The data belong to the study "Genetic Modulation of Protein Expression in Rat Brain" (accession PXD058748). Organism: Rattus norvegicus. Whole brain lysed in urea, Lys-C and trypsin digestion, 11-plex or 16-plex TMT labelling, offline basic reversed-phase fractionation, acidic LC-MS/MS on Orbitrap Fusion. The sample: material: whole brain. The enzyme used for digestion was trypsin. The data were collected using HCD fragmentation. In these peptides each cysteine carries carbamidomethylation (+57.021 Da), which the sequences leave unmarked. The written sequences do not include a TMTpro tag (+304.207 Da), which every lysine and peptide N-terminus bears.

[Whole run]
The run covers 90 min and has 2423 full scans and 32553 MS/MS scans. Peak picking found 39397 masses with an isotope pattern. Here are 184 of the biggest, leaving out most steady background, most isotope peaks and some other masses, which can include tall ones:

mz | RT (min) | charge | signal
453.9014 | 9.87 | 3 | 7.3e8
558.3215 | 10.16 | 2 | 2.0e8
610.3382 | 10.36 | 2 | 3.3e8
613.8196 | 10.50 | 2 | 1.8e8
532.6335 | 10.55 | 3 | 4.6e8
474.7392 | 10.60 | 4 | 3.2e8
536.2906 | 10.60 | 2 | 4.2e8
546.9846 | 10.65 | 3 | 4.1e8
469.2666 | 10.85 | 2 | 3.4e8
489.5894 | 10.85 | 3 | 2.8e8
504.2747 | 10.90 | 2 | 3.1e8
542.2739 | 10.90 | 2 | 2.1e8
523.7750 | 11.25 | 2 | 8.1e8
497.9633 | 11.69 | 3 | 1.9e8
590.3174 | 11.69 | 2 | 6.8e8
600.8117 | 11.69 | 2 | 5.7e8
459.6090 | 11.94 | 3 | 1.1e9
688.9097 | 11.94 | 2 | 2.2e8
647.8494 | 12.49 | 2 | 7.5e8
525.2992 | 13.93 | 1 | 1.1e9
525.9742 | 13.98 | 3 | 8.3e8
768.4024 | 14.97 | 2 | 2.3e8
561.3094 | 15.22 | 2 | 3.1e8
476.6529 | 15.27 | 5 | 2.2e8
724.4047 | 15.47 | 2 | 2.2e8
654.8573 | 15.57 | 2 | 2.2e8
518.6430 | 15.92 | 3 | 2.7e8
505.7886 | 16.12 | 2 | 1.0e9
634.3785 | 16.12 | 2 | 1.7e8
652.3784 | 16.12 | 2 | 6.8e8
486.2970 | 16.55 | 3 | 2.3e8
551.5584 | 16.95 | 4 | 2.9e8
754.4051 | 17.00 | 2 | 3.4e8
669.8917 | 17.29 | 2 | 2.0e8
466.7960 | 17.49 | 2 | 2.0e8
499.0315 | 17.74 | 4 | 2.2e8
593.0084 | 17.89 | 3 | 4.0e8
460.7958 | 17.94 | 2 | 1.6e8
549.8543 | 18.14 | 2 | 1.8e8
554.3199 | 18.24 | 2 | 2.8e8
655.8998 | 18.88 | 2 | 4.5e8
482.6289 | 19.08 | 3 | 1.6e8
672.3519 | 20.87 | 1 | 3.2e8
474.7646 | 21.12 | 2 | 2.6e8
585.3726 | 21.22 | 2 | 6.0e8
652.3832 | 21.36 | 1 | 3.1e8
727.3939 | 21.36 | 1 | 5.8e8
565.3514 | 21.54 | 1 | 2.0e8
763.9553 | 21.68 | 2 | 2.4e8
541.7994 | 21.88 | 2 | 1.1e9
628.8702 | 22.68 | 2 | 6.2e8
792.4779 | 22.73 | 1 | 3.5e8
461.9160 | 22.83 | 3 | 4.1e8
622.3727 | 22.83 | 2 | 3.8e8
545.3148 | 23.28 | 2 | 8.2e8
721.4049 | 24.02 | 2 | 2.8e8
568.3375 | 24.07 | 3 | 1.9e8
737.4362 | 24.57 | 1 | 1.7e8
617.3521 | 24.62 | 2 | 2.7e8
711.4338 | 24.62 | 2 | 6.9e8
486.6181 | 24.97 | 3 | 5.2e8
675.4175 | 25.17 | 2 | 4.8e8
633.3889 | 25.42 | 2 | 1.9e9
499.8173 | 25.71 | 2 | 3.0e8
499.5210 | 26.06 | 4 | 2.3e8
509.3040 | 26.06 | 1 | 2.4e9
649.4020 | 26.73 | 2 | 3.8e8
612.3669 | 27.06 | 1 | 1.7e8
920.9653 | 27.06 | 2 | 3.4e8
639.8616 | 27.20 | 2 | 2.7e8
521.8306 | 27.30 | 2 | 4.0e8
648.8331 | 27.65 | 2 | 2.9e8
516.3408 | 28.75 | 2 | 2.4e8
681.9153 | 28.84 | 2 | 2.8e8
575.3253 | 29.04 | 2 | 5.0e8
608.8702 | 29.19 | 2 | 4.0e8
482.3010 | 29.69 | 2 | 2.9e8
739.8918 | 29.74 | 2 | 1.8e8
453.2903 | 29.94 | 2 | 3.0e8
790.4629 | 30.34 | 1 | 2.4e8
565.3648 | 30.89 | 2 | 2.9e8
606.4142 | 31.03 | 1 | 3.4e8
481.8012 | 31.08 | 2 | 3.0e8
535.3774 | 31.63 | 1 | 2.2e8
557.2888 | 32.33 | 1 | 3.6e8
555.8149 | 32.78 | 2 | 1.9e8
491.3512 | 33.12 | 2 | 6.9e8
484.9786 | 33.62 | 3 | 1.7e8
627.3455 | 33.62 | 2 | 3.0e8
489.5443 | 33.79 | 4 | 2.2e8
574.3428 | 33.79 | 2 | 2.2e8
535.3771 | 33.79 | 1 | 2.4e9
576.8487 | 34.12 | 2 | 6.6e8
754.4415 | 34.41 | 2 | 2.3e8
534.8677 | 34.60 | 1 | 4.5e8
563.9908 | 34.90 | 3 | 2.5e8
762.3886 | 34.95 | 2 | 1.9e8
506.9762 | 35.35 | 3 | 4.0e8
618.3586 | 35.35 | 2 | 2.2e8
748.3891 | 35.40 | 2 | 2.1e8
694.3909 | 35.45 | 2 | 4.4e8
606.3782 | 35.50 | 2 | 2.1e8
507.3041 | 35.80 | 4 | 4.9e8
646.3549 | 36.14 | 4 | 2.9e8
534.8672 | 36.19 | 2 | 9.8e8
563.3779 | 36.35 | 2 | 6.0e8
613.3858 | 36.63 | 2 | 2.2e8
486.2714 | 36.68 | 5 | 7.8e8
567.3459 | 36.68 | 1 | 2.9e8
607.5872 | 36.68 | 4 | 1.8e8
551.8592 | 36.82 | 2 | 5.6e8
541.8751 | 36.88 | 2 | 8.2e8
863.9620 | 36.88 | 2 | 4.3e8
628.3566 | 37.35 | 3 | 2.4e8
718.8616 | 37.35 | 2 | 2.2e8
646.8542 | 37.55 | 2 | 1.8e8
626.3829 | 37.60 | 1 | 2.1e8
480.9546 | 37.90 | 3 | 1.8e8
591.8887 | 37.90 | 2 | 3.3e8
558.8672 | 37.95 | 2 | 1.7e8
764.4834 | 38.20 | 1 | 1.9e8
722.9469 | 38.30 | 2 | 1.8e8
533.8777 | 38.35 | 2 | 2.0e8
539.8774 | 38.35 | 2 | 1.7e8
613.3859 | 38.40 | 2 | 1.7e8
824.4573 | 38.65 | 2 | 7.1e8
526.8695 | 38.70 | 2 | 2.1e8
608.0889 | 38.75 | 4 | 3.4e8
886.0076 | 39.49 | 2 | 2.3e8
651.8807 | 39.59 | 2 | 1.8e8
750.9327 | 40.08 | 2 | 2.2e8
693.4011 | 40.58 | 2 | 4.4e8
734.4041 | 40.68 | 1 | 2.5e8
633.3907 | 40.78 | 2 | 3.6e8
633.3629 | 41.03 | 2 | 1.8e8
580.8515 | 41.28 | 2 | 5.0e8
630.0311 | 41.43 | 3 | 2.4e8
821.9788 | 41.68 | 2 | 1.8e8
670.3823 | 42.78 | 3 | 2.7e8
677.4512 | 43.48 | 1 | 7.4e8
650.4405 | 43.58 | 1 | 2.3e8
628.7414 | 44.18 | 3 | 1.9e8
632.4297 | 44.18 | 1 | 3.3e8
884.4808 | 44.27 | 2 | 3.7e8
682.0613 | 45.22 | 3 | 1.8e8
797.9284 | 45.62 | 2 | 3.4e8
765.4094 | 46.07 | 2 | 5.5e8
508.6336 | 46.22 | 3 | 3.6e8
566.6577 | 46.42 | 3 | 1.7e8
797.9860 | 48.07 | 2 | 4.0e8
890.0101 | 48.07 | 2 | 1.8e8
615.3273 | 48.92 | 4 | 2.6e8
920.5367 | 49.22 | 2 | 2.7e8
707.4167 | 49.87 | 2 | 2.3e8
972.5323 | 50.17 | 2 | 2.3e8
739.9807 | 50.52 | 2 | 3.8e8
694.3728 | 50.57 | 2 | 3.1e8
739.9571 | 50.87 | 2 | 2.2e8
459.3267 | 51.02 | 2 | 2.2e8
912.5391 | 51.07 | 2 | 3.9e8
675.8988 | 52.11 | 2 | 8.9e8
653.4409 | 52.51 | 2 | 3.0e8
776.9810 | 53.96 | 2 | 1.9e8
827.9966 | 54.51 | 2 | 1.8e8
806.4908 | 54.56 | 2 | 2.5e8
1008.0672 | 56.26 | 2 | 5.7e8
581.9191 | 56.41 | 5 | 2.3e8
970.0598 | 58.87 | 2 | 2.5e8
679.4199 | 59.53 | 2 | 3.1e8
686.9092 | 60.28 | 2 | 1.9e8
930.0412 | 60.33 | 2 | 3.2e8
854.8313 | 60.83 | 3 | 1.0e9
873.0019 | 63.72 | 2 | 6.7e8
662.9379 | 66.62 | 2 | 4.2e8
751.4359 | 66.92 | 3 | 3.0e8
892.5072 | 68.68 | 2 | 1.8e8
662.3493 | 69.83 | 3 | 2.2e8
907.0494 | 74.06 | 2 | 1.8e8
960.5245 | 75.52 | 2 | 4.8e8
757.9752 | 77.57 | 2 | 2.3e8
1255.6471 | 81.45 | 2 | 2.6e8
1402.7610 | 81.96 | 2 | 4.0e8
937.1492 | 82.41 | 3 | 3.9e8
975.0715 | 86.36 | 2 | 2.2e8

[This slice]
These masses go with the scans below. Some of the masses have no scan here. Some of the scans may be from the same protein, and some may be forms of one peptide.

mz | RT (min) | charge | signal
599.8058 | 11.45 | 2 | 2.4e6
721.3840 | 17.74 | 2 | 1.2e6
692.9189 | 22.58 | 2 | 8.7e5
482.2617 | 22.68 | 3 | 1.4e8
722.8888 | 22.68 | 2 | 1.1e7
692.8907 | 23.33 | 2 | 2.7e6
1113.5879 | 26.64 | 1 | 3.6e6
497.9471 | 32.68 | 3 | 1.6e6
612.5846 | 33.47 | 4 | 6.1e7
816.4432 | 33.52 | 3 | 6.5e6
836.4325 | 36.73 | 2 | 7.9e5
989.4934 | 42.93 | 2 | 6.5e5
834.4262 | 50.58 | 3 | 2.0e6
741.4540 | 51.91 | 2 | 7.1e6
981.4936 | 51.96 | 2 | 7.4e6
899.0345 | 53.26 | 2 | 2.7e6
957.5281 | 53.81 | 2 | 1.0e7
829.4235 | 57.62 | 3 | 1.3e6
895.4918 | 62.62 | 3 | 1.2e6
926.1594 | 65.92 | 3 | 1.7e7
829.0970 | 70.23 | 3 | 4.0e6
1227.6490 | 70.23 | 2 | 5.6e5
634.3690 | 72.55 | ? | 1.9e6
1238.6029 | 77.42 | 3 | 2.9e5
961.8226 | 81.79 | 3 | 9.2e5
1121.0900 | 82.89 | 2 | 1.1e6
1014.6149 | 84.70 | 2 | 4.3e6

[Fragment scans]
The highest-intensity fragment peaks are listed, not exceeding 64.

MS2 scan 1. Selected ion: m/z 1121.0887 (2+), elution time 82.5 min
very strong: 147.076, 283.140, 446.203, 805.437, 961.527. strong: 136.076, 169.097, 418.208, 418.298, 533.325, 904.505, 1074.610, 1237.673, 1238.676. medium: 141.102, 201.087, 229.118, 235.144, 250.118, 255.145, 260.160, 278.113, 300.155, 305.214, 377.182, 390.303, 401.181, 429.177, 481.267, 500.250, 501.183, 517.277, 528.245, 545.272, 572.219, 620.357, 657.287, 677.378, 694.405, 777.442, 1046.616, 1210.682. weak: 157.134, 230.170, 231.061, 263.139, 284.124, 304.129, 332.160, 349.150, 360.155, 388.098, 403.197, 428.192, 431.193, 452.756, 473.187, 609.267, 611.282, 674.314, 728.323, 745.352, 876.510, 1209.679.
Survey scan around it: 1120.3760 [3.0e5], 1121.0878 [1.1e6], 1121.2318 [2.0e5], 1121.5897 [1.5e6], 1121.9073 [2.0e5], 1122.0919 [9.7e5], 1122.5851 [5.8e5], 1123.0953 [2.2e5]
Candidate peptides:
* LDSGQVGLYPANYVEAIQ	99%
Assignments: immonium Y at 136.076 | int(PA-28) at 141.102 | y1 at 147.076 | int(PA) at 169.097 | int(EA) at 201.087 | int(VE) at 229.118 | int(YV-28) at 235.144 | int(NY-28) at 250.118 | y2 at 260.160 | int(YV) at 263.139 | int(NY) at 278.113 | int(PAN) at 283.140 | int(VEA) at 300.155 | whole tag at 305.214 | int(YPA) at 332.160 | int(ANY) at 349.150 | int(NYV) at 377.182 | a1 at 390.303 | b1 at 418.298 | int(YPAN) at 446.203 | b2 at 533.325 | int(PANYV) at 545.272 | b3 at 620.357 | int(PANYVE) at 674.314 | b4 at 677.378 | a5 at 777.442 | b5 at 805.437 | a6 at 876.510 | b6 at 904.505 | b7 at 961.527 | a8 at 1046.616 | b8 at 1074.610 | a9 at 1209.679 | a9 iso1 at 1210.682 | b9 at 1237.673 | b9 iso1 at 1238.676

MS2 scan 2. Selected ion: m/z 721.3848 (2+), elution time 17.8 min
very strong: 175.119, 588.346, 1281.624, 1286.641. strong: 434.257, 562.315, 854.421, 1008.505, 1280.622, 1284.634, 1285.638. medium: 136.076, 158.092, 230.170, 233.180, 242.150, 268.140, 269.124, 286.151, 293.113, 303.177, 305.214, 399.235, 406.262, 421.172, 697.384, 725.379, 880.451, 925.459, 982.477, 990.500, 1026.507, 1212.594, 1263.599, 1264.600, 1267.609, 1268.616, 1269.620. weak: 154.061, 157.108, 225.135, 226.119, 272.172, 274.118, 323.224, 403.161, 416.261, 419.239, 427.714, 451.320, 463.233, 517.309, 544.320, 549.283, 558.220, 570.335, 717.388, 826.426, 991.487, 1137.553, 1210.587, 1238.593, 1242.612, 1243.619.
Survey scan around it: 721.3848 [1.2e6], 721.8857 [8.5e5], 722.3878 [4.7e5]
Candidate peptides:
* EQYEATIQR	99%
Assignments: immonium Y at 136.076 | y1-18 at 157.108 | y1-17 at 158.092 | y1 at 175.119 | int(IQ) at 242.150 | y2-17 at 286.151 | int(YE) at 293.113 | y2 at 303.177 | whole tag at 305.214 | y3-17 at 399.235 | int(QYE-18) at 403.161 | a1 at 406.262 | y3 at 416.261 | int(QYE) at 421.172 | b1 at 434.257 | y4 at 517.309 | b2 at 562.315 | y5-18 at 570.335 | y5 at 588.346 | a3 at 697.384 | y6 at 717.388 | b3 at 725.379 | a4 at 826.426 | b4 at 854.421 | y7 at 880.451 | b5 at 925.459 | y8-18 at 990.500 | y8-17 at 991.487 | y8 at 1008.505 | b6 at 1026.507

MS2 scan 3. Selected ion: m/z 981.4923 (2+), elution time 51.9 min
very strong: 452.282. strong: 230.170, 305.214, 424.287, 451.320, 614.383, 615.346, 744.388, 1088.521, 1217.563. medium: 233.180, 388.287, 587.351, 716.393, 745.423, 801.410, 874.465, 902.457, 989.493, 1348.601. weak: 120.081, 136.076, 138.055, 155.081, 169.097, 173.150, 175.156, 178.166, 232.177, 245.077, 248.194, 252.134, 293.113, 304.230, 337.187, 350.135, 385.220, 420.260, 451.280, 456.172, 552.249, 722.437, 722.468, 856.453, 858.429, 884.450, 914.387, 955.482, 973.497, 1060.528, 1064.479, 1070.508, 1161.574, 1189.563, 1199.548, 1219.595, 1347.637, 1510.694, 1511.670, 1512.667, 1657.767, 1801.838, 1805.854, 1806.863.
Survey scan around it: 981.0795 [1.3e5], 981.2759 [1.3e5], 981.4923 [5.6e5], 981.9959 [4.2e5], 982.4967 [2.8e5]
Candidate peptides:
* FYEGTADEMYK	99%
Assignments: immonium F at 120.081 | immonium Y at 136.076 | int(DE) at 245.077 | int(YE) at 293.113 | whole tag at 305.214 | int(YEG) at 350.135 | a1 at 424.287 | y1 at 451.320 | b1 at 452.282 | a2 at 587.351 | y2 at 614.383 | b2 at 615.346 | a3 at 716.393 | b3 at 744.388 | y3 at 745.423 | b4 at 801.410 | y4-18 at 856.453 | y4 at 874.465 | b5-18 at 884.450 | b5 at 902.457 | b6-18 at 955.482 | b6 at 973.497 | y5 at 989.493 | y6 at 1060.528 | b7-18 at 1070.508 | b7 at 1088.521 | y7 at 1161.574 | a8 at 1189.563 | b8-18 at 1199.548 | b8 at 1217.563 | y9 at 1347.637 | b9 at 1348.601 | y10 at 1510.694 | b10 at 1511.670 | b10 iso1 at 1512.667

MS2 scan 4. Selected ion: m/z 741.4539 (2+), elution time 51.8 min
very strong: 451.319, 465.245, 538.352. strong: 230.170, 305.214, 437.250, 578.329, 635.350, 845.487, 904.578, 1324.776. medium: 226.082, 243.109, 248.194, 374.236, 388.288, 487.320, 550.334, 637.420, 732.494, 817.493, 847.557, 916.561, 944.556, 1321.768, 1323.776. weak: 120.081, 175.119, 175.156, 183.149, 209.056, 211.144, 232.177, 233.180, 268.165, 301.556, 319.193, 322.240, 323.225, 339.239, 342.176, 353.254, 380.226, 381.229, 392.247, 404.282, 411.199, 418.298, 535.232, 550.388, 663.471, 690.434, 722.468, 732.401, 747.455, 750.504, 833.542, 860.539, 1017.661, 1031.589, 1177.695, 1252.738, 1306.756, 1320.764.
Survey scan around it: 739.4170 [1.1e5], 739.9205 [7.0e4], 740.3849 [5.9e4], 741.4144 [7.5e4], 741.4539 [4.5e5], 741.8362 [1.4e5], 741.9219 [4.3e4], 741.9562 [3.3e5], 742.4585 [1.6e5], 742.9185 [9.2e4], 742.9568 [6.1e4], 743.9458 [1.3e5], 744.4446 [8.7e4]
Candidate peptides:
* CLGPLVSK	99%
Assignments: int(PL-28) at 183.149 | int(PL) at 211.144 | int(LGP) at 268.165 | whole tag at 305.214 | a1 at 437.250 | y1 at 451.319 | b1 at 465.245 | y2 at 538.352 | a2 at 550.334 | b2 at 578.329 | b3 at 635.350 | y3 at 637.420 | b4 at 732.401 | y4-18 at 732.494 | y4 at 750.504 | a5 at 817.493 | b5 at 845.487 | y5 at 847.557 | y6 at 904.578 | a6 at 916.561 | b6 at 944.556 | y7 at 1017.661 | b7 at 1031.589

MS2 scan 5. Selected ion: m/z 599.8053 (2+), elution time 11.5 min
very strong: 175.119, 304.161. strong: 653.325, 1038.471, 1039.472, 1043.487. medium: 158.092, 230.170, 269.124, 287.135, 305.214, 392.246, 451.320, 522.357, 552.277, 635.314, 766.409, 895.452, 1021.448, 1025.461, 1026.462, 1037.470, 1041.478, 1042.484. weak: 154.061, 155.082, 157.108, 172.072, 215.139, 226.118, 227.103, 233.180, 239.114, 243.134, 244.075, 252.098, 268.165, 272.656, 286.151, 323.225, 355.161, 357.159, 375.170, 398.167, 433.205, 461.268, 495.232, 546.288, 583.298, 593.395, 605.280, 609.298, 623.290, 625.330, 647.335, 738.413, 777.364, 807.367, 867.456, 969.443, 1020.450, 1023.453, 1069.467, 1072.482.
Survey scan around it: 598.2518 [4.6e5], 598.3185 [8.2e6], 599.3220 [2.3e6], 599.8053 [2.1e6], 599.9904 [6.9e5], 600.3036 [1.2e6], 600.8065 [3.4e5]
Candidate peptides:
* SCTLEER	99%
Assignments: y1-18 at 157.108 | y1-17 at 158.092 | y1 at 175.119 | int(TL) at 215.139 | int(LE) at 243.134 | y2-18 at 286.151 | y2-17 at 287.135 | y2 at 304.161 | whole tag at 305.214 | int(CTL-18) at 357.159 | int(CTL) at 375.170 | b1 at 392.246 | y3 at 433.205 | y4 at 546.288 | b2 at 552.277 | a3 at 625.330 | b3-18 at 635.314 | y5 at 647.335 | b3 at 653.325 | a4 at 738.413 | b4 at 766.409 | y6 at 807.367 | a5 at 867.456 | b5 at 895.452

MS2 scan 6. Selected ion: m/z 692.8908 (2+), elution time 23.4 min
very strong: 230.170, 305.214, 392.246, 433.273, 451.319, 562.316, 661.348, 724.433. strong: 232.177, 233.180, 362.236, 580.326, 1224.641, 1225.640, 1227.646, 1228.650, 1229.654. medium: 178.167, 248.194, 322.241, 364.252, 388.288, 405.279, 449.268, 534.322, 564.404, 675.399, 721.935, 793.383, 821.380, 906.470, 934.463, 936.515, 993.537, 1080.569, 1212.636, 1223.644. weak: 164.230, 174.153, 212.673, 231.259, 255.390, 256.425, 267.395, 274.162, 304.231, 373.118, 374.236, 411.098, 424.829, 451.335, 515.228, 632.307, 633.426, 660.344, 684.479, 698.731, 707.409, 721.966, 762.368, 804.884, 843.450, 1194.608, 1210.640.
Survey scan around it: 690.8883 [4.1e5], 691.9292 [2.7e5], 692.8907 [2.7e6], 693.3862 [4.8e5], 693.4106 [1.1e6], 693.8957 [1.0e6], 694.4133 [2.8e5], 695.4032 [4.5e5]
Candidate peptides:
* SGPDCLK	90%
Assignments: whole tag at 305.214 | a1 at 364.252 | int(PDC) at 373.118 | b1 at 392.246 | b2 at 449.268 | y1 at 451.319 | y2 at 564.404 | b4 at 661.348 | y3-17 at 707.409 | y3 at 724.433 | a5 at 793.383 | b5 at 821.380 | a6 at 906.470 | b6 at 934.463 | y5 at 936.515 | y6 at 993.537

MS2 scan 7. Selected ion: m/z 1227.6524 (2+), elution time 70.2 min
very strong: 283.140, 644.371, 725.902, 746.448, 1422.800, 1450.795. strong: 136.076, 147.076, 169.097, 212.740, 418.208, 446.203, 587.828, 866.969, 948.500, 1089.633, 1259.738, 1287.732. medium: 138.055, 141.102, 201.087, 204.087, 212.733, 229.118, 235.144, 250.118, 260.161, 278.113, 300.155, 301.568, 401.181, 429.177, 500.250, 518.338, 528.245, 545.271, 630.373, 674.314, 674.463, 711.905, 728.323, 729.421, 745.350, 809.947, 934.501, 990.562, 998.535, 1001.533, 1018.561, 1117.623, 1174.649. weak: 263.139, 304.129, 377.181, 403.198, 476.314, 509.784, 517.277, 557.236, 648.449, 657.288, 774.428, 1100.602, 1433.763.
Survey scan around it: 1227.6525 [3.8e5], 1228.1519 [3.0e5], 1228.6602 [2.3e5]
Relative to scan 1, this peptide measures about 213.13 Da heavier. The peaks in common include that scan's y1 and y2. Moved by the same mass: scan 1's b2 to 746.448 (b4 here), b5 to 1018.561 (b7 here), b6 to 1117.623 (b8 here), b7 to 1174.649 (b9 here), b8 to 1287.732 (b10 here).
Candidate peptides:
* GRLDSGQVGLYPANYVEAIQ	99%
Assignments: immonium Y at 136.076 | int(PA-28) at 141.102 | y1 at 147.076 | int(PA) at 169.097 | int(EA) at 201.087 | int(LD) at 229.118 | int(YV-28) at 235.144 | int(NY-28) at 250.118 | y2 at 260.161 | int(YV) at 263.139 | int(NY) at 278.113 | int(PAN) at 283.140 | int(VEA) at 300.155 | int(NYV) at 377.181 | int(YPAN) at 446.203 | b2 at 518.338 | int(PANYV) at 545.271 | b10(2+) at 644.371 | int(PANYVE) at 674.314 | b11(2+) at 725.902 | b4-17 at 729.421 | b4 at 746.448 | b12(2+) at 774.428 | b13(2+) at 809.947 | b14(2+) at 866.969 | b15(2+) at 948.500 | a7 at 990.562 | b7-17 at 1001.533 | b7 at 1018.561 | a8 at 1089.633 | b8-17 at 1100.602 | b8 at 1117.623 | b9 at 1174.649 | a10 at 1259.738 | b10 at 1287.732 | a11 at 1422.800 | b11-17 at 1433.763 | b11 at 1450.795

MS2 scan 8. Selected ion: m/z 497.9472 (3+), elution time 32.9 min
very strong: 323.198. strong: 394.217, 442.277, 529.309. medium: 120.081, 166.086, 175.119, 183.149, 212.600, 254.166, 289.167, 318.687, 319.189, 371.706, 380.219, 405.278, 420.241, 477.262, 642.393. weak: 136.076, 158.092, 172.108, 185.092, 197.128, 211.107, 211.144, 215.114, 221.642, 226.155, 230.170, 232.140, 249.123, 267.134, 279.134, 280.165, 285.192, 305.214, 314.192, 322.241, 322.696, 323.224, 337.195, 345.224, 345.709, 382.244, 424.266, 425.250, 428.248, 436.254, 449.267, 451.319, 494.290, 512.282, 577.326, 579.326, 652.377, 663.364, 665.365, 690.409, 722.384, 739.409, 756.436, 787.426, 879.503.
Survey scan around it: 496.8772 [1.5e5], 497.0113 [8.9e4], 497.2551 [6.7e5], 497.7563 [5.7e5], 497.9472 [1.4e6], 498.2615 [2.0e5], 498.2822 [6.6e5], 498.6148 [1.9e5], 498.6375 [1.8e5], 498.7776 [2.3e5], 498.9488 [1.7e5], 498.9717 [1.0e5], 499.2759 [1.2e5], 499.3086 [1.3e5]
Candidate peptides:
* NGM(ox)LNISPIGR	99%
Assignments: y1-17 at 158.092 | y1 at 175.119 | y2-17 at 215.114 | y4(2+) at 221.642 | y2 at 232.140 | whole tag at 305.214 | y3 at 345.224 | y4-18 at 424.266 | y4-17 at 425.250 | int(LNIS) at 428.248 | y4 at 442.277 | y5-17 at 512.282 | y5 at 529.309 | y6 at 642.393 | y7-17 at 739.409 | y7 at 756.436

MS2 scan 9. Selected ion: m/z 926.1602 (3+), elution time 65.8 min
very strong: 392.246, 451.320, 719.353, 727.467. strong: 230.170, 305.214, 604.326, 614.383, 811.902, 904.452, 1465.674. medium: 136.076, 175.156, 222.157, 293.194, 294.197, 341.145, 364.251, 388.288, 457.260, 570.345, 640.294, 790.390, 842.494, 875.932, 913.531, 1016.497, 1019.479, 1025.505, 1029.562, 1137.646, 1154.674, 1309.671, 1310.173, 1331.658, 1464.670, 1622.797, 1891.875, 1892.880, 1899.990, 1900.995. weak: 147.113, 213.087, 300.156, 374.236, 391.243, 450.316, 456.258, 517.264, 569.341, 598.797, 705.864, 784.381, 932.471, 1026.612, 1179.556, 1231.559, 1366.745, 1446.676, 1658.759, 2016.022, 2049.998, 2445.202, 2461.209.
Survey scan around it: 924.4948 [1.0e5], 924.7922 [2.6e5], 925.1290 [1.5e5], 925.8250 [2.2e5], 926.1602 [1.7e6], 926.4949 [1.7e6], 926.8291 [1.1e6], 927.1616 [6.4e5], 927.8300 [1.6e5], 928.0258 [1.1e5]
Candidate peptides:
* SPDDASRYITPDQLADLYK	99%
Assignments: immonium Y at 136.076 | int(PD) at 213.087 | int(LAD) at 300.156 | whole tag at 305.214 | int(PDQ) at 341.145 | a1 at 364.251 | b1 at 392.246 | y1 at 451.320 | b7(2+) at 517.264 | b8(2+) at 598.797 | b3 at 604.326 | y2 at 614.383 | int(PDQLAD) at 640.294 | b10(2+) at 705.864 | b4 at 719.353 | y3 at 727.467 | b5 at 790.390 | b12(2+) at 811.902 | y4 at 842.494 | b13(2+) at 875.932 | y5 at 913.531 | b14(2+) at 932.471 | b7-17 at 1016.497 | b16(2+) at 1025.505 | y6 at 1026.612 | y15(2+) at 1029.562 | y7-17 at 1137.646 | y7 at 1154.674 | b8-17 at 1179.556 | b9 at 1309.671 | y9 at 1366.745 | b12 at 1622.797 | b16 at 2049.998

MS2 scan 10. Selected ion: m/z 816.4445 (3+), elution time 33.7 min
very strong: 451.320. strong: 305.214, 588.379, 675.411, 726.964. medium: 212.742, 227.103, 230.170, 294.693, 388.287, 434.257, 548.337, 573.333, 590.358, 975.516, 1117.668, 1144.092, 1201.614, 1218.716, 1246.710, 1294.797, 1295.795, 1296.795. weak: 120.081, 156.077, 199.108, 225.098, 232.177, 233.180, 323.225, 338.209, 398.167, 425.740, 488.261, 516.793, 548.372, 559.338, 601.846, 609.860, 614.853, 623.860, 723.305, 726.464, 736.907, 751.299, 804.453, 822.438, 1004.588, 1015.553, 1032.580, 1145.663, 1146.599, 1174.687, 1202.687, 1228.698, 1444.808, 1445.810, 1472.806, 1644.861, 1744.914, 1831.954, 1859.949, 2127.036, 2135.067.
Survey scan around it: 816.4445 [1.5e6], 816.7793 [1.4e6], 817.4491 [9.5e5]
Candidate peptides:
* ERPPTFLTPEGNESHK	99%
Assignments: immonium F at 120.081 | int(PT) at 199.108 | int(SH) at 225.098 | int(PE) at 227.103 | y2(2+) at 294.693 | whole tag at 305.214 | y3(2+) at 338.209 | int(PEGN) at 398.167 | b1 at 434.257 | y1 at 451.320 | y6(2+) at 488.261 | b6(2+) at 516.793 | b7(2+) at 573.333 | y2 at 588.379 | b2 at 590.358 | b8-18(2+) at 614.853 | b8(2+) at 623.860 | y3 at 675.411 | b10(2+) at 736.907 | y4 at 804.453 | b12(2+) at 822.438 | y6 at 975.516 | a6 at 1004.588 | b6-17 at 1015.553 | b6 at 1032.580 | a7 at 1117.668 | b7 at 1145.663 | y8 at 1201.614 | a8 at 1218.716 | b8-18 at 1228.698 | b8 at 1246.710 | a10 at 1444.808 | a10 iso1 at 1445.810 | b10 at 1472.806 | a14 at 1831.954 | b14 at 1859.949

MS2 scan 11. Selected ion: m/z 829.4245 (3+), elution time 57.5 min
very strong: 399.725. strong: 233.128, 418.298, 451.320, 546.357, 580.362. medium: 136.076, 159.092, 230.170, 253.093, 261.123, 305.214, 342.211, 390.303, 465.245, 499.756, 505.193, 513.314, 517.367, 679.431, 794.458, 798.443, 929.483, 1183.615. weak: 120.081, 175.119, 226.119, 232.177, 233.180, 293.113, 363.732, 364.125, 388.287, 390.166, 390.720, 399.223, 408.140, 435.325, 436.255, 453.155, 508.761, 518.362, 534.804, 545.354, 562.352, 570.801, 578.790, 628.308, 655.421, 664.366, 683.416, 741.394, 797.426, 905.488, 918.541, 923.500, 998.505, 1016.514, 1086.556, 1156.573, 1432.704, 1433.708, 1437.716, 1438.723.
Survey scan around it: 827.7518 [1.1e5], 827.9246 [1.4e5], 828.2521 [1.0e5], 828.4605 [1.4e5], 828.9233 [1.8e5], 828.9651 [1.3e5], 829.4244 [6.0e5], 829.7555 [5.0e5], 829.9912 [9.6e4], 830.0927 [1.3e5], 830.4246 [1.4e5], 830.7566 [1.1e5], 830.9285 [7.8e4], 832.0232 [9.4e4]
Candidate peptides:
* LQHDMSWTPYEDVEK	99%
Assignments: immonium Y at 136.076 | immonium W at 159.092 | int(PY-28) at 233.128 | int(HD) at 253.093 | int(PY) at 261.123 | int(YE) at 293.113 | whole tag at 305.214 | b3(2+) at 342.211 | int(PYE) at 390.166 | a1 at 390.303 | b4-18(2+) at 390.720 | b4(2+) at 399.725 | int(YED) at 408.140 | b1 at 418.298 | y1 at 451.320 | b5(2+) at 465.245 | b6-18(2+) at 499.756 | int(PYED) at 505.193 | b6(2+) at 508.761 | a2 at 518.362 | b2 at 546.357 | y2-18 at 562.352 | y2 at 580.362 | a3 at 655.421 | y3 at 679.431 | b3 at 683.416 | y4 at 794.458 | b4 at 798.443 | y5-18 at 905.488 | y5 at 923.500 | b5 at 929.483 | b6-18 at 998.505 | b6 at 1016.514 | y6 at 1086.556 | y7 at 1183.615

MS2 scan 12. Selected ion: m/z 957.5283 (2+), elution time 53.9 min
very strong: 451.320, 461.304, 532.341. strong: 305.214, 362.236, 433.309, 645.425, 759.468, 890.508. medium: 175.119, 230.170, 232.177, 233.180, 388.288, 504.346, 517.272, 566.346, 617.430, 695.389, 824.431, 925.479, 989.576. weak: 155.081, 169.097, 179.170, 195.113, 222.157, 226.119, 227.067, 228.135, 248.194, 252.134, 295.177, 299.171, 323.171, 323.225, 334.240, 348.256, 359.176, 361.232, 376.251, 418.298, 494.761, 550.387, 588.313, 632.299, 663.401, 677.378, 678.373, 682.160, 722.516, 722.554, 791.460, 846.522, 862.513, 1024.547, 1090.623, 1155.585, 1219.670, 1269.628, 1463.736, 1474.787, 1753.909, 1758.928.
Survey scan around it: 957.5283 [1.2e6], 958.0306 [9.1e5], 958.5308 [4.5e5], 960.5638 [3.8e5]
Candidate peptides:
* GVAINMVTEEDK	99%
Assignments: int(IN) at 228.135 | int(AIN) at 299.171 | whole tag at 305.214 | a1 at 334.240 | int(INM) at 359.176 | b1 at 362.236 | a2 at 433.309 | y1 at 451.320 | b2 at 461.304 | a3 at 504.346 | b3 at 532.341 | y2 at 566.346 | a4 at 617.430 | b4 at 645.425 | y3-18 at 677.378 | y3 at 695.389 | b5 at 759.468 | y4 at 824.431 | a6 at 862.513 | b6 at 890.508 | y5 at 925.479 | b7 at 989.576 | y6 at 1024.547 | b8 at 1090.623 | y7 at 1155.585 | b9 at 1219.670 | y8 at 1269.628 | b11 at 1463.736

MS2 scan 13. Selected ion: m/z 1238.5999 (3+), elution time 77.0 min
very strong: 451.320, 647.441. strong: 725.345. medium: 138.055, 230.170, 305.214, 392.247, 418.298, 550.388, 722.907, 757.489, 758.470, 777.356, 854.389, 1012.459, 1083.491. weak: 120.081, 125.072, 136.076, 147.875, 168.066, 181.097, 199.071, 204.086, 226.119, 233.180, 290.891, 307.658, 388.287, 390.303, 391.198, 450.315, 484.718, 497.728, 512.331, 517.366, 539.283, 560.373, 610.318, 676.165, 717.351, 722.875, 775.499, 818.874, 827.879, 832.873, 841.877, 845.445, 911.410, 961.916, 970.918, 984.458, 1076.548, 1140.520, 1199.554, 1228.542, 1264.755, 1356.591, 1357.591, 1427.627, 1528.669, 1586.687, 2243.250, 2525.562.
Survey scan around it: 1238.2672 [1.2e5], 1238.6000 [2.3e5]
Candidate peptides:
* SSMDEGTAGSEAM(ox)ATEEMSNLVNYIQPVK	50%
* SSMDEGTAGSEAMATEEM(ox)SNLVNYIQPVK	50%
Assignments, assuming the first: immonium Y at 136.076 | int(QP) at 226.119 | whole tag at 305.214 | int(NYI) at 391.198 | b1 at 392.247 | y1 at 451.320 | y2 at 550.388 | b3 at 610.318 | y3 at 647.441 | b4 at 725.345 | y4-18 at 757.489 | y4-17 at 758.470 | y4 at 775.499 | b5 at 854.389 | b6 at 911.410 | a7 at 984.458 | b7 at 1012.459 | b8 at 1083.491 | b9 at 1140.520 | y8 at 1264.755 | b11 at 1356.591 | b11 iso1 at 1357.591 | b12 at 1427.627

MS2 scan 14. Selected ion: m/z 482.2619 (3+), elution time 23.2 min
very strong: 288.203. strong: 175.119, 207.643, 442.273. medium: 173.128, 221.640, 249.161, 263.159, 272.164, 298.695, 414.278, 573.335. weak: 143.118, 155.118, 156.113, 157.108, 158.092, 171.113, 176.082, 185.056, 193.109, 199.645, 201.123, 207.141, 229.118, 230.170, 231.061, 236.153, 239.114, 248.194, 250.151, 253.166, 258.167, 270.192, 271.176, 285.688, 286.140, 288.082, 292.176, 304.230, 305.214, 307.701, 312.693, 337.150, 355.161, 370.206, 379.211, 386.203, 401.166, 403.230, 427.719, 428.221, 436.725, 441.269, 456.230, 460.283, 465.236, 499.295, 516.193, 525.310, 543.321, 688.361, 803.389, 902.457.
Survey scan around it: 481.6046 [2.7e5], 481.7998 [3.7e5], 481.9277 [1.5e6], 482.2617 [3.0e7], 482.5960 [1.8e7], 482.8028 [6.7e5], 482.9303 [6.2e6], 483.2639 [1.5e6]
Candidate peptides:
* HTVDDGLDIR	99%
Assignments: int(GL-28) at 143.118 | y1-18 at 157.108 | y1-17 at 158.092 | int(GL) at 171.113 | int(TV-28) at 173.128 | y1 at 175.119 | int(TV) at 201.123 | b1(2+) at 221.640 | int(LD) at 229.118 | int(DD) at 231.061 | b2-18(2+) at 263.159 | y2-18 at 270.192 | y2-17 at 271.176 | b2(2+) at 272.164 | int(DGL) at 286.140 | int(DDG) at 288.082 | y2 at 288.203 | whole tag at 305.214 | b3-18(2+) at 312.693 | b4-18(2+) at 370.206 | b4(2+) at 379.211 | y3-17 at 386.203 | int(DDGL) at 401.166 | y3 at 403.230 | a1 at 414.278 | b5-18(2+) at 427.719 | b5(2+) at 436.725 | b1 at 442.273 | b6-18(2+) at 456.230 | b6(2+) at 465.236 | b2-18 at 525.310 | b2 at 543.321 | y5 at 573.335 | y6 at 688.361 | y7 at 803.389 | y8 at 902.457

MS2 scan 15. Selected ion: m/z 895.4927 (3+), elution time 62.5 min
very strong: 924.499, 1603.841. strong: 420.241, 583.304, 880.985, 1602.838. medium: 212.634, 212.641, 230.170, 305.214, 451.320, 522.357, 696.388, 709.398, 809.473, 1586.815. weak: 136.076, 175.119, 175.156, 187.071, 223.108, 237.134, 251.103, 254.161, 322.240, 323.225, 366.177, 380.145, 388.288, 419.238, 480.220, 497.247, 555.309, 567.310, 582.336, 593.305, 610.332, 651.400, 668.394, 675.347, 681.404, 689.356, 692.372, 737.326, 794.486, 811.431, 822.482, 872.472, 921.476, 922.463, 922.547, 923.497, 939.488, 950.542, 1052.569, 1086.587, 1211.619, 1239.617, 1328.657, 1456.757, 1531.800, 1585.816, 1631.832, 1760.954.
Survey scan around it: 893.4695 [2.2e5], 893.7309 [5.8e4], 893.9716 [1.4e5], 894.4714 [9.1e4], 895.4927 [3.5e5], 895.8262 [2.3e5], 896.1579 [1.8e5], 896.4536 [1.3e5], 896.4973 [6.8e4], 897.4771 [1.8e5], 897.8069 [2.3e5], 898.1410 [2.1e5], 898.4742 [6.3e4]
Candidate peptides:
* DYIIDPRENIVIQCEAK	99%
Assignments: immonium Y at 136.076 | int(PR) at 254.161 | whole tag at 305.214 | b1 at 420.241 | y1 at 451.320 | int(PREN) at 497.247 | y2 at 522.357 | a2 at 555.309 | b2 at 583.304 | int(PRENI) at 610.332 | y3 at 651.400 | a3 at 668.394 | b3 at 696.388 | int(PRENIV) at 709.398 | b4 at 809.473 | y4 at 811.431 | y12-17(2+) at 872.472 | y12(2+) at 880.985 | y5-18 at 921.476 | y5-17 at 922.463 | b5 at 924.499 | y5 at 939.488 | y6 at 1052.569 | y12 at 1760.954

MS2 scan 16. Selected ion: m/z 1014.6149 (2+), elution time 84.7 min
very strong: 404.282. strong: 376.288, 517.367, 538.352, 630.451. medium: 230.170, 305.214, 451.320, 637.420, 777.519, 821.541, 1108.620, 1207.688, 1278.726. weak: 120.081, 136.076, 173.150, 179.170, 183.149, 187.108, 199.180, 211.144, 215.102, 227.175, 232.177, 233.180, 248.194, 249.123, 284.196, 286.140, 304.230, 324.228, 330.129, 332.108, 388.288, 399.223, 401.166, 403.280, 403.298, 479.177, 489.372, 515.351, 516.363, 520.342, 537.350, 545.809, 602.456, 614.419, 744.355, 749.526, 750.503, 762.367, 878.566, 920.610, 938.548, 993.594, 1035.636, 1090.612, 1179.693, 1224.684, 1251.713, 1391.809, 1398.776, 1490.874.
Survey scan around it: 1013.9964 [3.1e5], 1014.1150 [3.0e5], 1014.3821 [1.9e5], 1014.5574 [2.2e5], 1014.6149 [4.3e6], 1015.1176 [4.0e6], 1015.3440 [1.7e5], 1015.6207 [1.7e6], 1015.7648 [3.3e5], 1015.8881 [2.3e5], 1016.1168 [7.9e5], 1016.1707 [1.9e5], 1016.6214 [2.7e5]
Candidate peptides:
* VLLFTDDVALVSK	99%
Assignments: immonium F at 120.081 | int(VS) at 187.108 | int(LL-28) at 199.180 | int(DV) at 215.102 | int(LL) at 227.175 | int(FT) at 249.123 | int(VAL) at 284.196 | int(DVA) at 286.140 | whole tag at 305.214 | int(DDV) at 330.129 | int(TDD) at 332.108 | a1 at 376.288 | int(DVAL) at 399.223 | int(DDVA) at 401.166 | b1 at 404.282 | y1 at 451.320 | int(FTDD) at 479.177 | a2 at 489.372 | b2 at 517.367 | y2-18 at 520.342 | y2 at 538.352 | a3 at 602.456 | b3 at 630.451 | y3 at 637.420 | a4 at 749.526 | y4 at 750.503 | b4 at 777.519 | y5 at 821.541 | b5 at 878.566 | y6 at 920.610 | b6 at 993.594 | y7 at 1035.636 | b7-18 at 1090.612 | b7 at 1108.620 | a8 at 1179.693 | b8 at 1207.688 | y9 at 1251.713 | b9 at 1278.726 | b10 at 1391.809 | y10 at 1398.776 | b11 at 1490.874

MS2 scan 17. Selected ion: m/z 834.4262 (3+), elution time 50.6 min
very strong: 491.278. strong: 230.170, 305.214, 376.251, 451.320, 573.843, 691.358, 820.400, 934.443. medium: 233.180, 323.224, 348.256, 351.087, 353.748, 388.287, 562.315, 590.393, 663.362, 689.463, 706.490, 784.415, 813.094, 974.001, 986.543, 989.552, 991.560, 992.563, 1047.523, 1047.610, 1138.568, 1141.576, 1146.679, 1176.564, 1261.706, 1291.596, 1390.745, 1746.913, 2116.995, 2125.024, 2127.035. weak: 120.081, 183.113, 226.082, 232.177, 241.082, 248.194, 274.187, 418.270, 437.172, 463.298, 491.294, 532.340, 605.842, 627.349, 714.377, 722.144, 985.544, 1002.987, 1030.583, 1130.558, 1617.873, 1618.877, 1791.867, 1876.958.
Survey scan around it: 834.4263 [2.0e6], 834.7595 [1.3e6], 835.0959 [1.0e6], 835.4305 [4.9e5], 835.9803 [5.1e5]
Candidate peptides:
* ADAEENLEDVM(ox)EEVRK	99%
Assignments: whole tag at 305.214 | a1 at 348.256 | y3(2+) at 353.748 | b1 at 376.251 | y4(2+) at 418.270 | y1 at 451.320 | b2 at 491.278 | b3 at 562.315 | y7-64(2+) at 573.843 | y2-17 at 590.393 | y7(2+) at 605.842 | y8(2+) at 663.362 | y3-17 at 689.463 | b4 at 691.358 | y3 at 706.490 | y10(2+) at 784.415 | prec-64(3+) at 813.094 | b5 at 820.400 | b6 at 934.443 | b7 at 1047.523 | y6-64 at 1047.610 | y7-64 at 1146.679 | b8 at 1176.564 | y8-64 at 1261.706 | b9 at 1291.596 | y9-64 at 1390.745 | y11-64 at 1617.873 | y11-64 iso1 at 1618.877 | y12-64 at 1746.913

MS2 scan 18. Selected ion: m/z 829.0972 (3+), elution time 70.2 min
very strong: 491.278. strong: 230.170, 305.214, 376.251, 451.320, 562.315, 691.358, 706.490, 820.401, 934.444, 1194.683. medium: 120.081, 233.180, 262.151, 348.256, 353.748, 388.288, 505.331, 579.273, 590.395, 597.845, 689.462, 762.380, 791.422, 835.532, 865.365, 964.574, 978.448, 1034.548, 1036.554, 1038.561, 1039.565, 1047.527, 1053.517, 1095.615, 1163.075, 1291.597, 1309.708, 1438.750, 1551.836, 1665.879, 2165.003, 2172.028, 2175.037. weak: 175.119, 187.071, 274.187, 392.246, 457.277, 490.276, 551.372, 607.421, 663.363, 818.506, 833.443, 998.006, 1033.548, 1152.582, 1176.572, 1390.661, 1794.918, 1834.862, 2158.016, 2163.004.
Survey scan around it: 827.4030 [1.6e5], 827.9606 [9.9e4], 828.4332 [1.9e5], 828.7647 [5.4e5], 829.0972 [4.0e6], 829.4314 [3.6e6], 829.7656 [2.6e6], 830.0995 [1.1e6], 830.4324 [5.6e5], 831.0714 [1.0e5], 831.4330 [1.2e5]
Against scan 17, this peptide measures about 15.99 Da lighter. The peaks in common include scan 17's b5, b6, b7, b8, b9, y1, y3 and y3(2+). Moved by the same mass, divided by the ion's charge: scan 17's y7(2+) to 597.845.
Candidate peptides:
* ADAEENLEDVMEEVRK	99%
Assignments: int(DA) at 187.071 | whole tag at 305.214 | a1 at 348.256 | y3(2+) at 353.748 | b1 at 376.251 | y1 at 451.320 | b2 at 491.278 | b3 at 562.315 | y2-17 at 590.395 | y7(2+) at 597.845 | y2 at 607.421 | a4 at 663.363 | y3-17 at 689.462 | b4 at 691.358 | y3 at 706.490 | y4-17 at 818.506 | b5 at 820.401 | y11(2+) at 833.443 | y4 at 835.532 | b6 at 934.444 | y5 at 964.574 | y14(2+) at 998.006 | b7 at 1047.527 | y6 at 1095.615 | b8 at 1176.572 | y7 at 1194.683 | b9 at 1291.597 | y8 at 1309.708 | b10 at 1390.661 | y9 at 1438.750 | y10 at 1551.836 | y11 at 1665.879 | y12 at 1794.918

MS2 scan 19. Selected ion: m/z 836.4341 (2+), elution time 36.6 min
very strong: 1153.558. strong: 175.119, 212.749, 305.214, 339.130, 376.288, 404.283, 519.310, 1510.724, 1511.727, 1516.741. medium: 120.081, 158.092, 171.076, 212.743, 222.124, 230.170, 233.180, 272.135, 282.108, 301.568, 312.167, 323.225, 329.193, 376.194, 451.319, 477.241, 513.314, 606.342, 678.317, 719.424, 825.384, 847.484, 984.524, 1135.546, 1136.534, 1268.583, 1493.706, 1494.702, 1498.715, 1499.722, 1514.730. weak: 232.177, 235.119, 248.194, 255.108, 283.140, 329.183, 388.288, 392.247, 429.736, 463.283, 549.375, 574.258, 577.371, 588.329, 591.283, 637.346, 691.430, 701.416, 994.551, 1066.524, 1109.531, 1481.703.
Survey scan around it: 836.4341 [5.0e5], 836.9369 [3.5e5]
Candidate peptides:
* VDSIQFSNTSNR	99%
Assignments: immonium F at 120.081 | y1-17 at 158.092 | y1 at 175.119 | y2-17 at 272.135 | whole tag at 305.214 | int(SIQ) at 329.183 | y3 at 376.194 | a1 at 376.288 | b1 at 404.283 | y4 at 477.241 | b2 at 519.310 | y5-17 at 574.258 | b3-18 at 588.329 | y5 at 591.283 | b3 at 606.342 | y6 at 678.317 | a4 at 691.430 | b4-18 at 701.416 | b4 at 719.424 | y7 at 825.384 | b5 at 847.484 | b6 at 994.551 | y9 at 1066.524 | y10-18 at 1135.546 | y10-17 at 1136.534 | y10 at 1153.558 | y11 at 1268.583

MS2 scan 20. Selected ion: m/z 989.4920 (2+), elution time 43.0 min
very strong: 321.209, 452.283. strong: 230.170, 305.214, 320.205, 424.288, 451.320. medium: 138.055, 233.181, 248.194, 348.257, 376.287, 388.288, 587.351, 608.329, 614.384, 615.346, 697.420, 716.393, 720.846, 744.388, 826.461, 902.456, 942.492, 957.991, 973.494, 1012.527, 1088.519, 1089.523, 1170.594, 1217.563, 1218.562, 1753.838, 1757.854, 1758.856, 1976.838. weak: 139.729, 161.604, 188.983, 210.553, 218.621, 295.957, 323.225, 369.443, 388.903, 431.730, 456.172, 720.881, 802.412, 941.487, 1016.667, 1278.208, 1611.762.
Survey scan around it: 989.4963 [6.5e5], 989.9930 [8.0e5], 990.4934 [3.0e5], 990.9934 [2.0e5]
Compared with scan 3, this peptide measures about 16.00 Da heavier. The peaks in common include scan 3's b2, b3, b5, b6, b7, b8, y1 and y2.
Candidate peptides:
* FYEGTADEM(ox)YK	99%
Assignments: whole tag at 305.214 | a1 at 424.288 | y1 at 451.320 | b1 at 452.283 | a2 at 587.351 | y2 at 614.384 | b2 at 615.346 | y3-64 at 697.420 | a3 at 716.393 | b3 at 744.388 | y4-64 at 826.461 | b5 at 902.456 | y5-64 at 941.487 | b6 at 973.494 | y6-64 at 1012.527 | b7 at 1088.519 | b7 iso1 at 1089.523 | y8-64 at 1170.594 | b8 at 1217.563 | b8 iso1 at 1218.562

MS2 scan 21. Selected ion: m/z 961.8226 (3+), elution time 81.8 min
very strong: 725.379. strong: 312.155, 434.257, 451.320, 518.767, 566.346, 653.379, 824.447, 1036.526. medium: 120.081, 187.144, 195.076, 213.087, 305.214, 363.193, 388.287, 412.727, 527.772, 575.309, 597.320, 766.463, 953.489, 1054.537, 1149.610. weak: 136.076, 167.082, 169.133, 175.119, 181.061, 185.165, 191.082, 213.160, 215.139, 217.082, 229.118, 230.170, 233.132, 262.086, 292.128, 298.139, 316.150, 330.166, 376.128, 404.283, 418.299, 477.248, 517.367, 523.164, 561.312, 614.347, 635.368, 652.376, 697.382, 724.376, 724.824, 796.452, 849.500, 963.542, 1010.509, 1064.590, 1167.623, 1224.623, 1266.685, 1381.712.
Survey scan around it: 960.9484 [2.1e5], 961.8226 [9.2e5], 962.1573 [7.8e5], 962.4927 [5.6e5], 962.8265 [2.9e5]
Candidate peptides:
* EYQVETIVDTLCTNM(ox)LSDK	99%
Assignments: immonium Y at 136.076 | int(IV-28) at 185.165 | int(TI-28) at 187.144 | int(IV) at 213.160 | int(TI) at 215.139 | int(DT) at 217.082 | int(VE) at 229.118 | int(CT) at 262.086 | int(YQ) at 292.128 | int(VDT-18) at 298.139 | whole tag at 305.214 | int(VET-18) at 312.155 | int(VDT) at 316.150 | int(VET) at 330.166 | int(CTN) at 376.128 | b1 at 434.257 | y1 at 451.320 | int(CTNM(ox)) at 523.164 | y2 at 566.346 | b2 at 597.320 | y3-18 at 635.368 | y3 at 653.379 | a3 at 697.382 | b3 at 725.379 | y4 at 766.463 | a4 at 796.452 | b4 at 824.447 | y5-64 at 849.500 | b5 at 953.489 | y6-64 at 963.542 | y6-17 at 1010.509 | b6-18 at 1036.526 | b6 at 1054.537 | y7-64 at 1064.590 | b7-18 at 1149.610 | b7 at 1167.623 | y8-64 at 1224.623 | b8 at 1266.685 | b9 at 1381.712

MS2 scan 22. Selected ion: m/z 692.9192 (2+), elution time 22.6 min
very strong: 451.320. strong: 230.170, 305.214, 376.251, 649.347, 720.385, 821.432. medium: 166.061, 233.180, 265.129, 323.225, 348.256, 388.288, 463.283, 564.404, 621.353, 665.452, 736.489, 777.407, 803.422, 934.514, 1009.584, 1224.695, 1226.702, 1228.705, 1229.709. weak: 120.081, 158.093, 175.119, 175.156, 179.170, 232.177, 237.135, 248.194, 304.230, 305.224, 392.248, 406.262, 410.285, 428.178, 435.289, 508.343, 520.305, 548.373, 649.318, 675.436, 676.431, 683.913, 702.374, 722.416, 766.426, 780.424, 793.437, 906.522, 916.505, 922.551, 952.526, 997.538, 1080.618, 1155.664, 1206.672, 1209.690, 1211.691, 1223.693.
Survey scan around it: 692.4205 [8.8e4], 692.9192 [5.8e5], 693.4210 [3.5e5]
Candidate peptides:
* ASGEATLK	99%
Assignments: whole tag at 305.214 | a1 at 348.256 | b1 at 376.251 | a2 at 435.289 | y1 at 451.320 | b2 at 463.283 | b3 at 520.305 | y2 at 564.404 | a4 at 621.353 | b4 at 649.347 | y3 at 665.452 | prec-18(2+) at 683.913 | b5-18 at 702.374 | b5 at 720.385 | y4 at 736.489 | a6 at 793.437 | b6-18 at 803.422 | b6 at 821.432 | a7 at 906.522 | b7-18 at 916.505 | y6 at 922.551 | b7 at 934.514 | y7 at 1009.584

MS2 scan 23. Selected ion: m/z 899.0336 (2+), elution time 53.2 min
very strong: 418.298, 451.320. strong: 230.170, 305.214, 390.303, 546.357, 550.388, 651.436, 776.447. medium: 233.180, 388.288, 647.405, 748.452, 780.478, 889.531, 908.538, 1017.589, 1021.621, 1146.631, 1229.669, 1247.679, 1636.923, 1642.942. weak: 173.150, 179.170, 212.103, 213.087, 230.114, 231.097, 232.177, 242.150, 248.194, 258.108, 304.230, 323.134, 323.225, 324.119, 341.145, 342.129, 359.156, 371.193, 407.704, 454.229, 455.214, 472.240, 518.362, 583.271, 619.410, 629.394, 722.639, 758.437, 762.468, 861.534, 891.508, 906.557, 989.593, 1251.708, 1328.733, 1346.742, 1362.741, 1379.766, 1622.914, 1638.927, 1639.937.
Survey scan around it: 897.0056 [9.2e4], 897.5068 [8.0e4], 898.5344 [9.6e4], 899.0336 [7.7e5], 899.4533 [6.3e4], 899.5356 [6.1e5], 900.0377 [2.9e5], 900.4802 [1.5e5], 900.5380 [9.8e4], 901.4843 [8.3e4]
Candidate peptides:
* IQTELQETVK	99%
Assignments: int(QT-18) at 212.103 | int(TE-18) at 213.087 | int(QT) at 230.114 | int(TE) at 231.097 | int(LQ) at 242.150 | int(QE) at 258.108 | whole tag at 305.214 | int(QTE-18) at 341.145 | int(QTE) at 359.156 | int(ELQ) at 371.193 | a1 at 390.303 | b1 at 418.298 | y1 at 451.320 | int(QTEL) at 472.240 | a2 at 518.362 | b2 at 546.357 | y2 at 550.388 | a3 at 619.410 | b3-18 at 629.394 | b3 at 647.405 | y3 at 651.436 | a4 at 748.452 | b4-18 at 758.437 | y4-18 at 762.468 | b4 at 776.447 | y4 at 780.478 | a5 at 861.534 | b5 at 889.531 | y5-17 at 891.508 | y5 at 908.538 | a6 at 989.593 | b6 at 1017.589 | y6 at 1021.621 | b7 at 1146.631 | b8-18 at 1229.669 | b8 at 1247.679 | y8 at 1251.708 | b9-18 at 1328.733 | b9 at 1346.742 | y9-17 at 1362.741 | y9 at 1379.766

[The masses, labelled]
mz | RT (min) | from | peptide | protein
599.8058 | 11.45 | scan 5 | SCTLEER | Pmm1
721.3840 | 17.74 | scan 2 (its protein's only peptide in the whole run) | EQYEATIQR | Cep131 (rests on one peptide)
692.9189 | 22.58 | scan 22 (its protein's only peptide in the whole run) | ASGEATLK | Kcnh1 (rests on one peptide)
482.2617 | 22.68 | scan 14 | HTVDDGLDIR | Cand1
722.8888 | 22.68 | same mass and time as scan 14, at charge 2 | HTVDDGLDIR | Cand1
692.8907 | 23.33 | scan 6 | SGPDCLK | Vps13c
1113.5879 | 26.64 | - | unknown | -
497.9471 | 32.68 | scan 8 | NGM(ox)LNISPIGR | Pmm1
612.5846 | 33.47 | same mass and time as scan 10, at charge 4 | ERPPTFLTPEGNESHK | Nrcam
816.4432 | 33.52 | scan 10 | ERPPTFLTPEGNESHK | Nrcam
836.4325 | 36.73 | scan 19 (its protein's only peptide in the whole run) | VDSIQFSNTSNR | Phip (rests on one peptide)
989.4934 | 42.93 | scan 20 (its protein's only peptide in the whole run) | FYEGTADEM(ox)YK | Hagh (rests on one peptide)
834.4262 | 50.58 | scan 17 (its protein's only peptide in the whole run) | ADAEENLEDVM(ox)EEVRK | Lmbrd2 (rests on one peptide)
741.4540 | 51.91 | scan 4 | CLGPLVSK | Cand1
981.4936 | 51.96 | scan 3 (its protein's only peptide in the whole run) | FYEGTADEMYK | Hagh (rests on one peptide)
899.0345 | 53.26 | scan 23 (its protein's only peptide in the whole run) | IQTELQETVK | Fchsd2 (rests on one peptide)
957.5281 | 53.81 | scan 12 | GVAINMVTEEDK | Eif4a1
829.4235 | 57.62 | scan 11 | LQHDMSWTPYEDVEK | C5h1orf50
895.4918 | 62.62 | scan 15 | DYIIDPRENIVIQCEAK | Nrcam
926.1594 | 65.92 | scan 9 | SPDDASRYITPDQLADLYK | Eno1
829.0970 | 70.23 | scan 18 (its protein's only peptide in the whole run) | ADAEENLEDVMEEVRK | Lmbrd2 (rests on one peptide)
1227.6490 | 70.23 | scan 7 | GRLDSGQVGLYPANYVEAIQ | Pacsin2
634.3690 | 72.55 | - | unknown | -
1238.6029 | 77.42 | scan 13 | SSMDEGTAGSEAM(ox)ATEEMSNLVNYIQPVK (site uncertain) | Plcb1
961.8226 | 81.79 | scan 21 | EYQVETIVDTLCTNM(ox)LSDK | Cand1
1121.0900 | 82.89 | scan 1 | LDSGQVGLYPANYVEAIQ | Pacsin2
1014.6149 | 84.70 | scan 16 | VLLFTDDVALVSK | Vps13c

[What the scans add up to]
- Scans 1 and 7: 2 peptides of Protein kinase C and casein kinase substrate in neurons 2 protein (Pacsin2, Q9QY17). These scans cover residues 469-488 of its 488 residues.
- Scans 4, 14 and 21: 3 peptides of Cullin-associated NEDD8-dissociated protein 1 (Cand1, P97536). These scans cover residues 71-78, 81-99 and 1073-1082 of its 1230 residues.
- Scans 5 and 8: 2 peptides of Phosphomannomutase (Pmm1, A6HT35). These scans cover residues 133-150 of its 262 residues.
- Scans 6 and 16: 2 peptides of Vacuolar protein sorting 13 homolog C (Vps13c, A0A8I5ZMR7). These scans cover residues 1885-1891 and 3033-3045 of its 3718 residues.
- Scans 10 and 15: 2 peptides of Neuronal cell adhesion molecule (Nrcam, P97686). These scans cover residues 55-71 and 265-280 of its 1214 residues.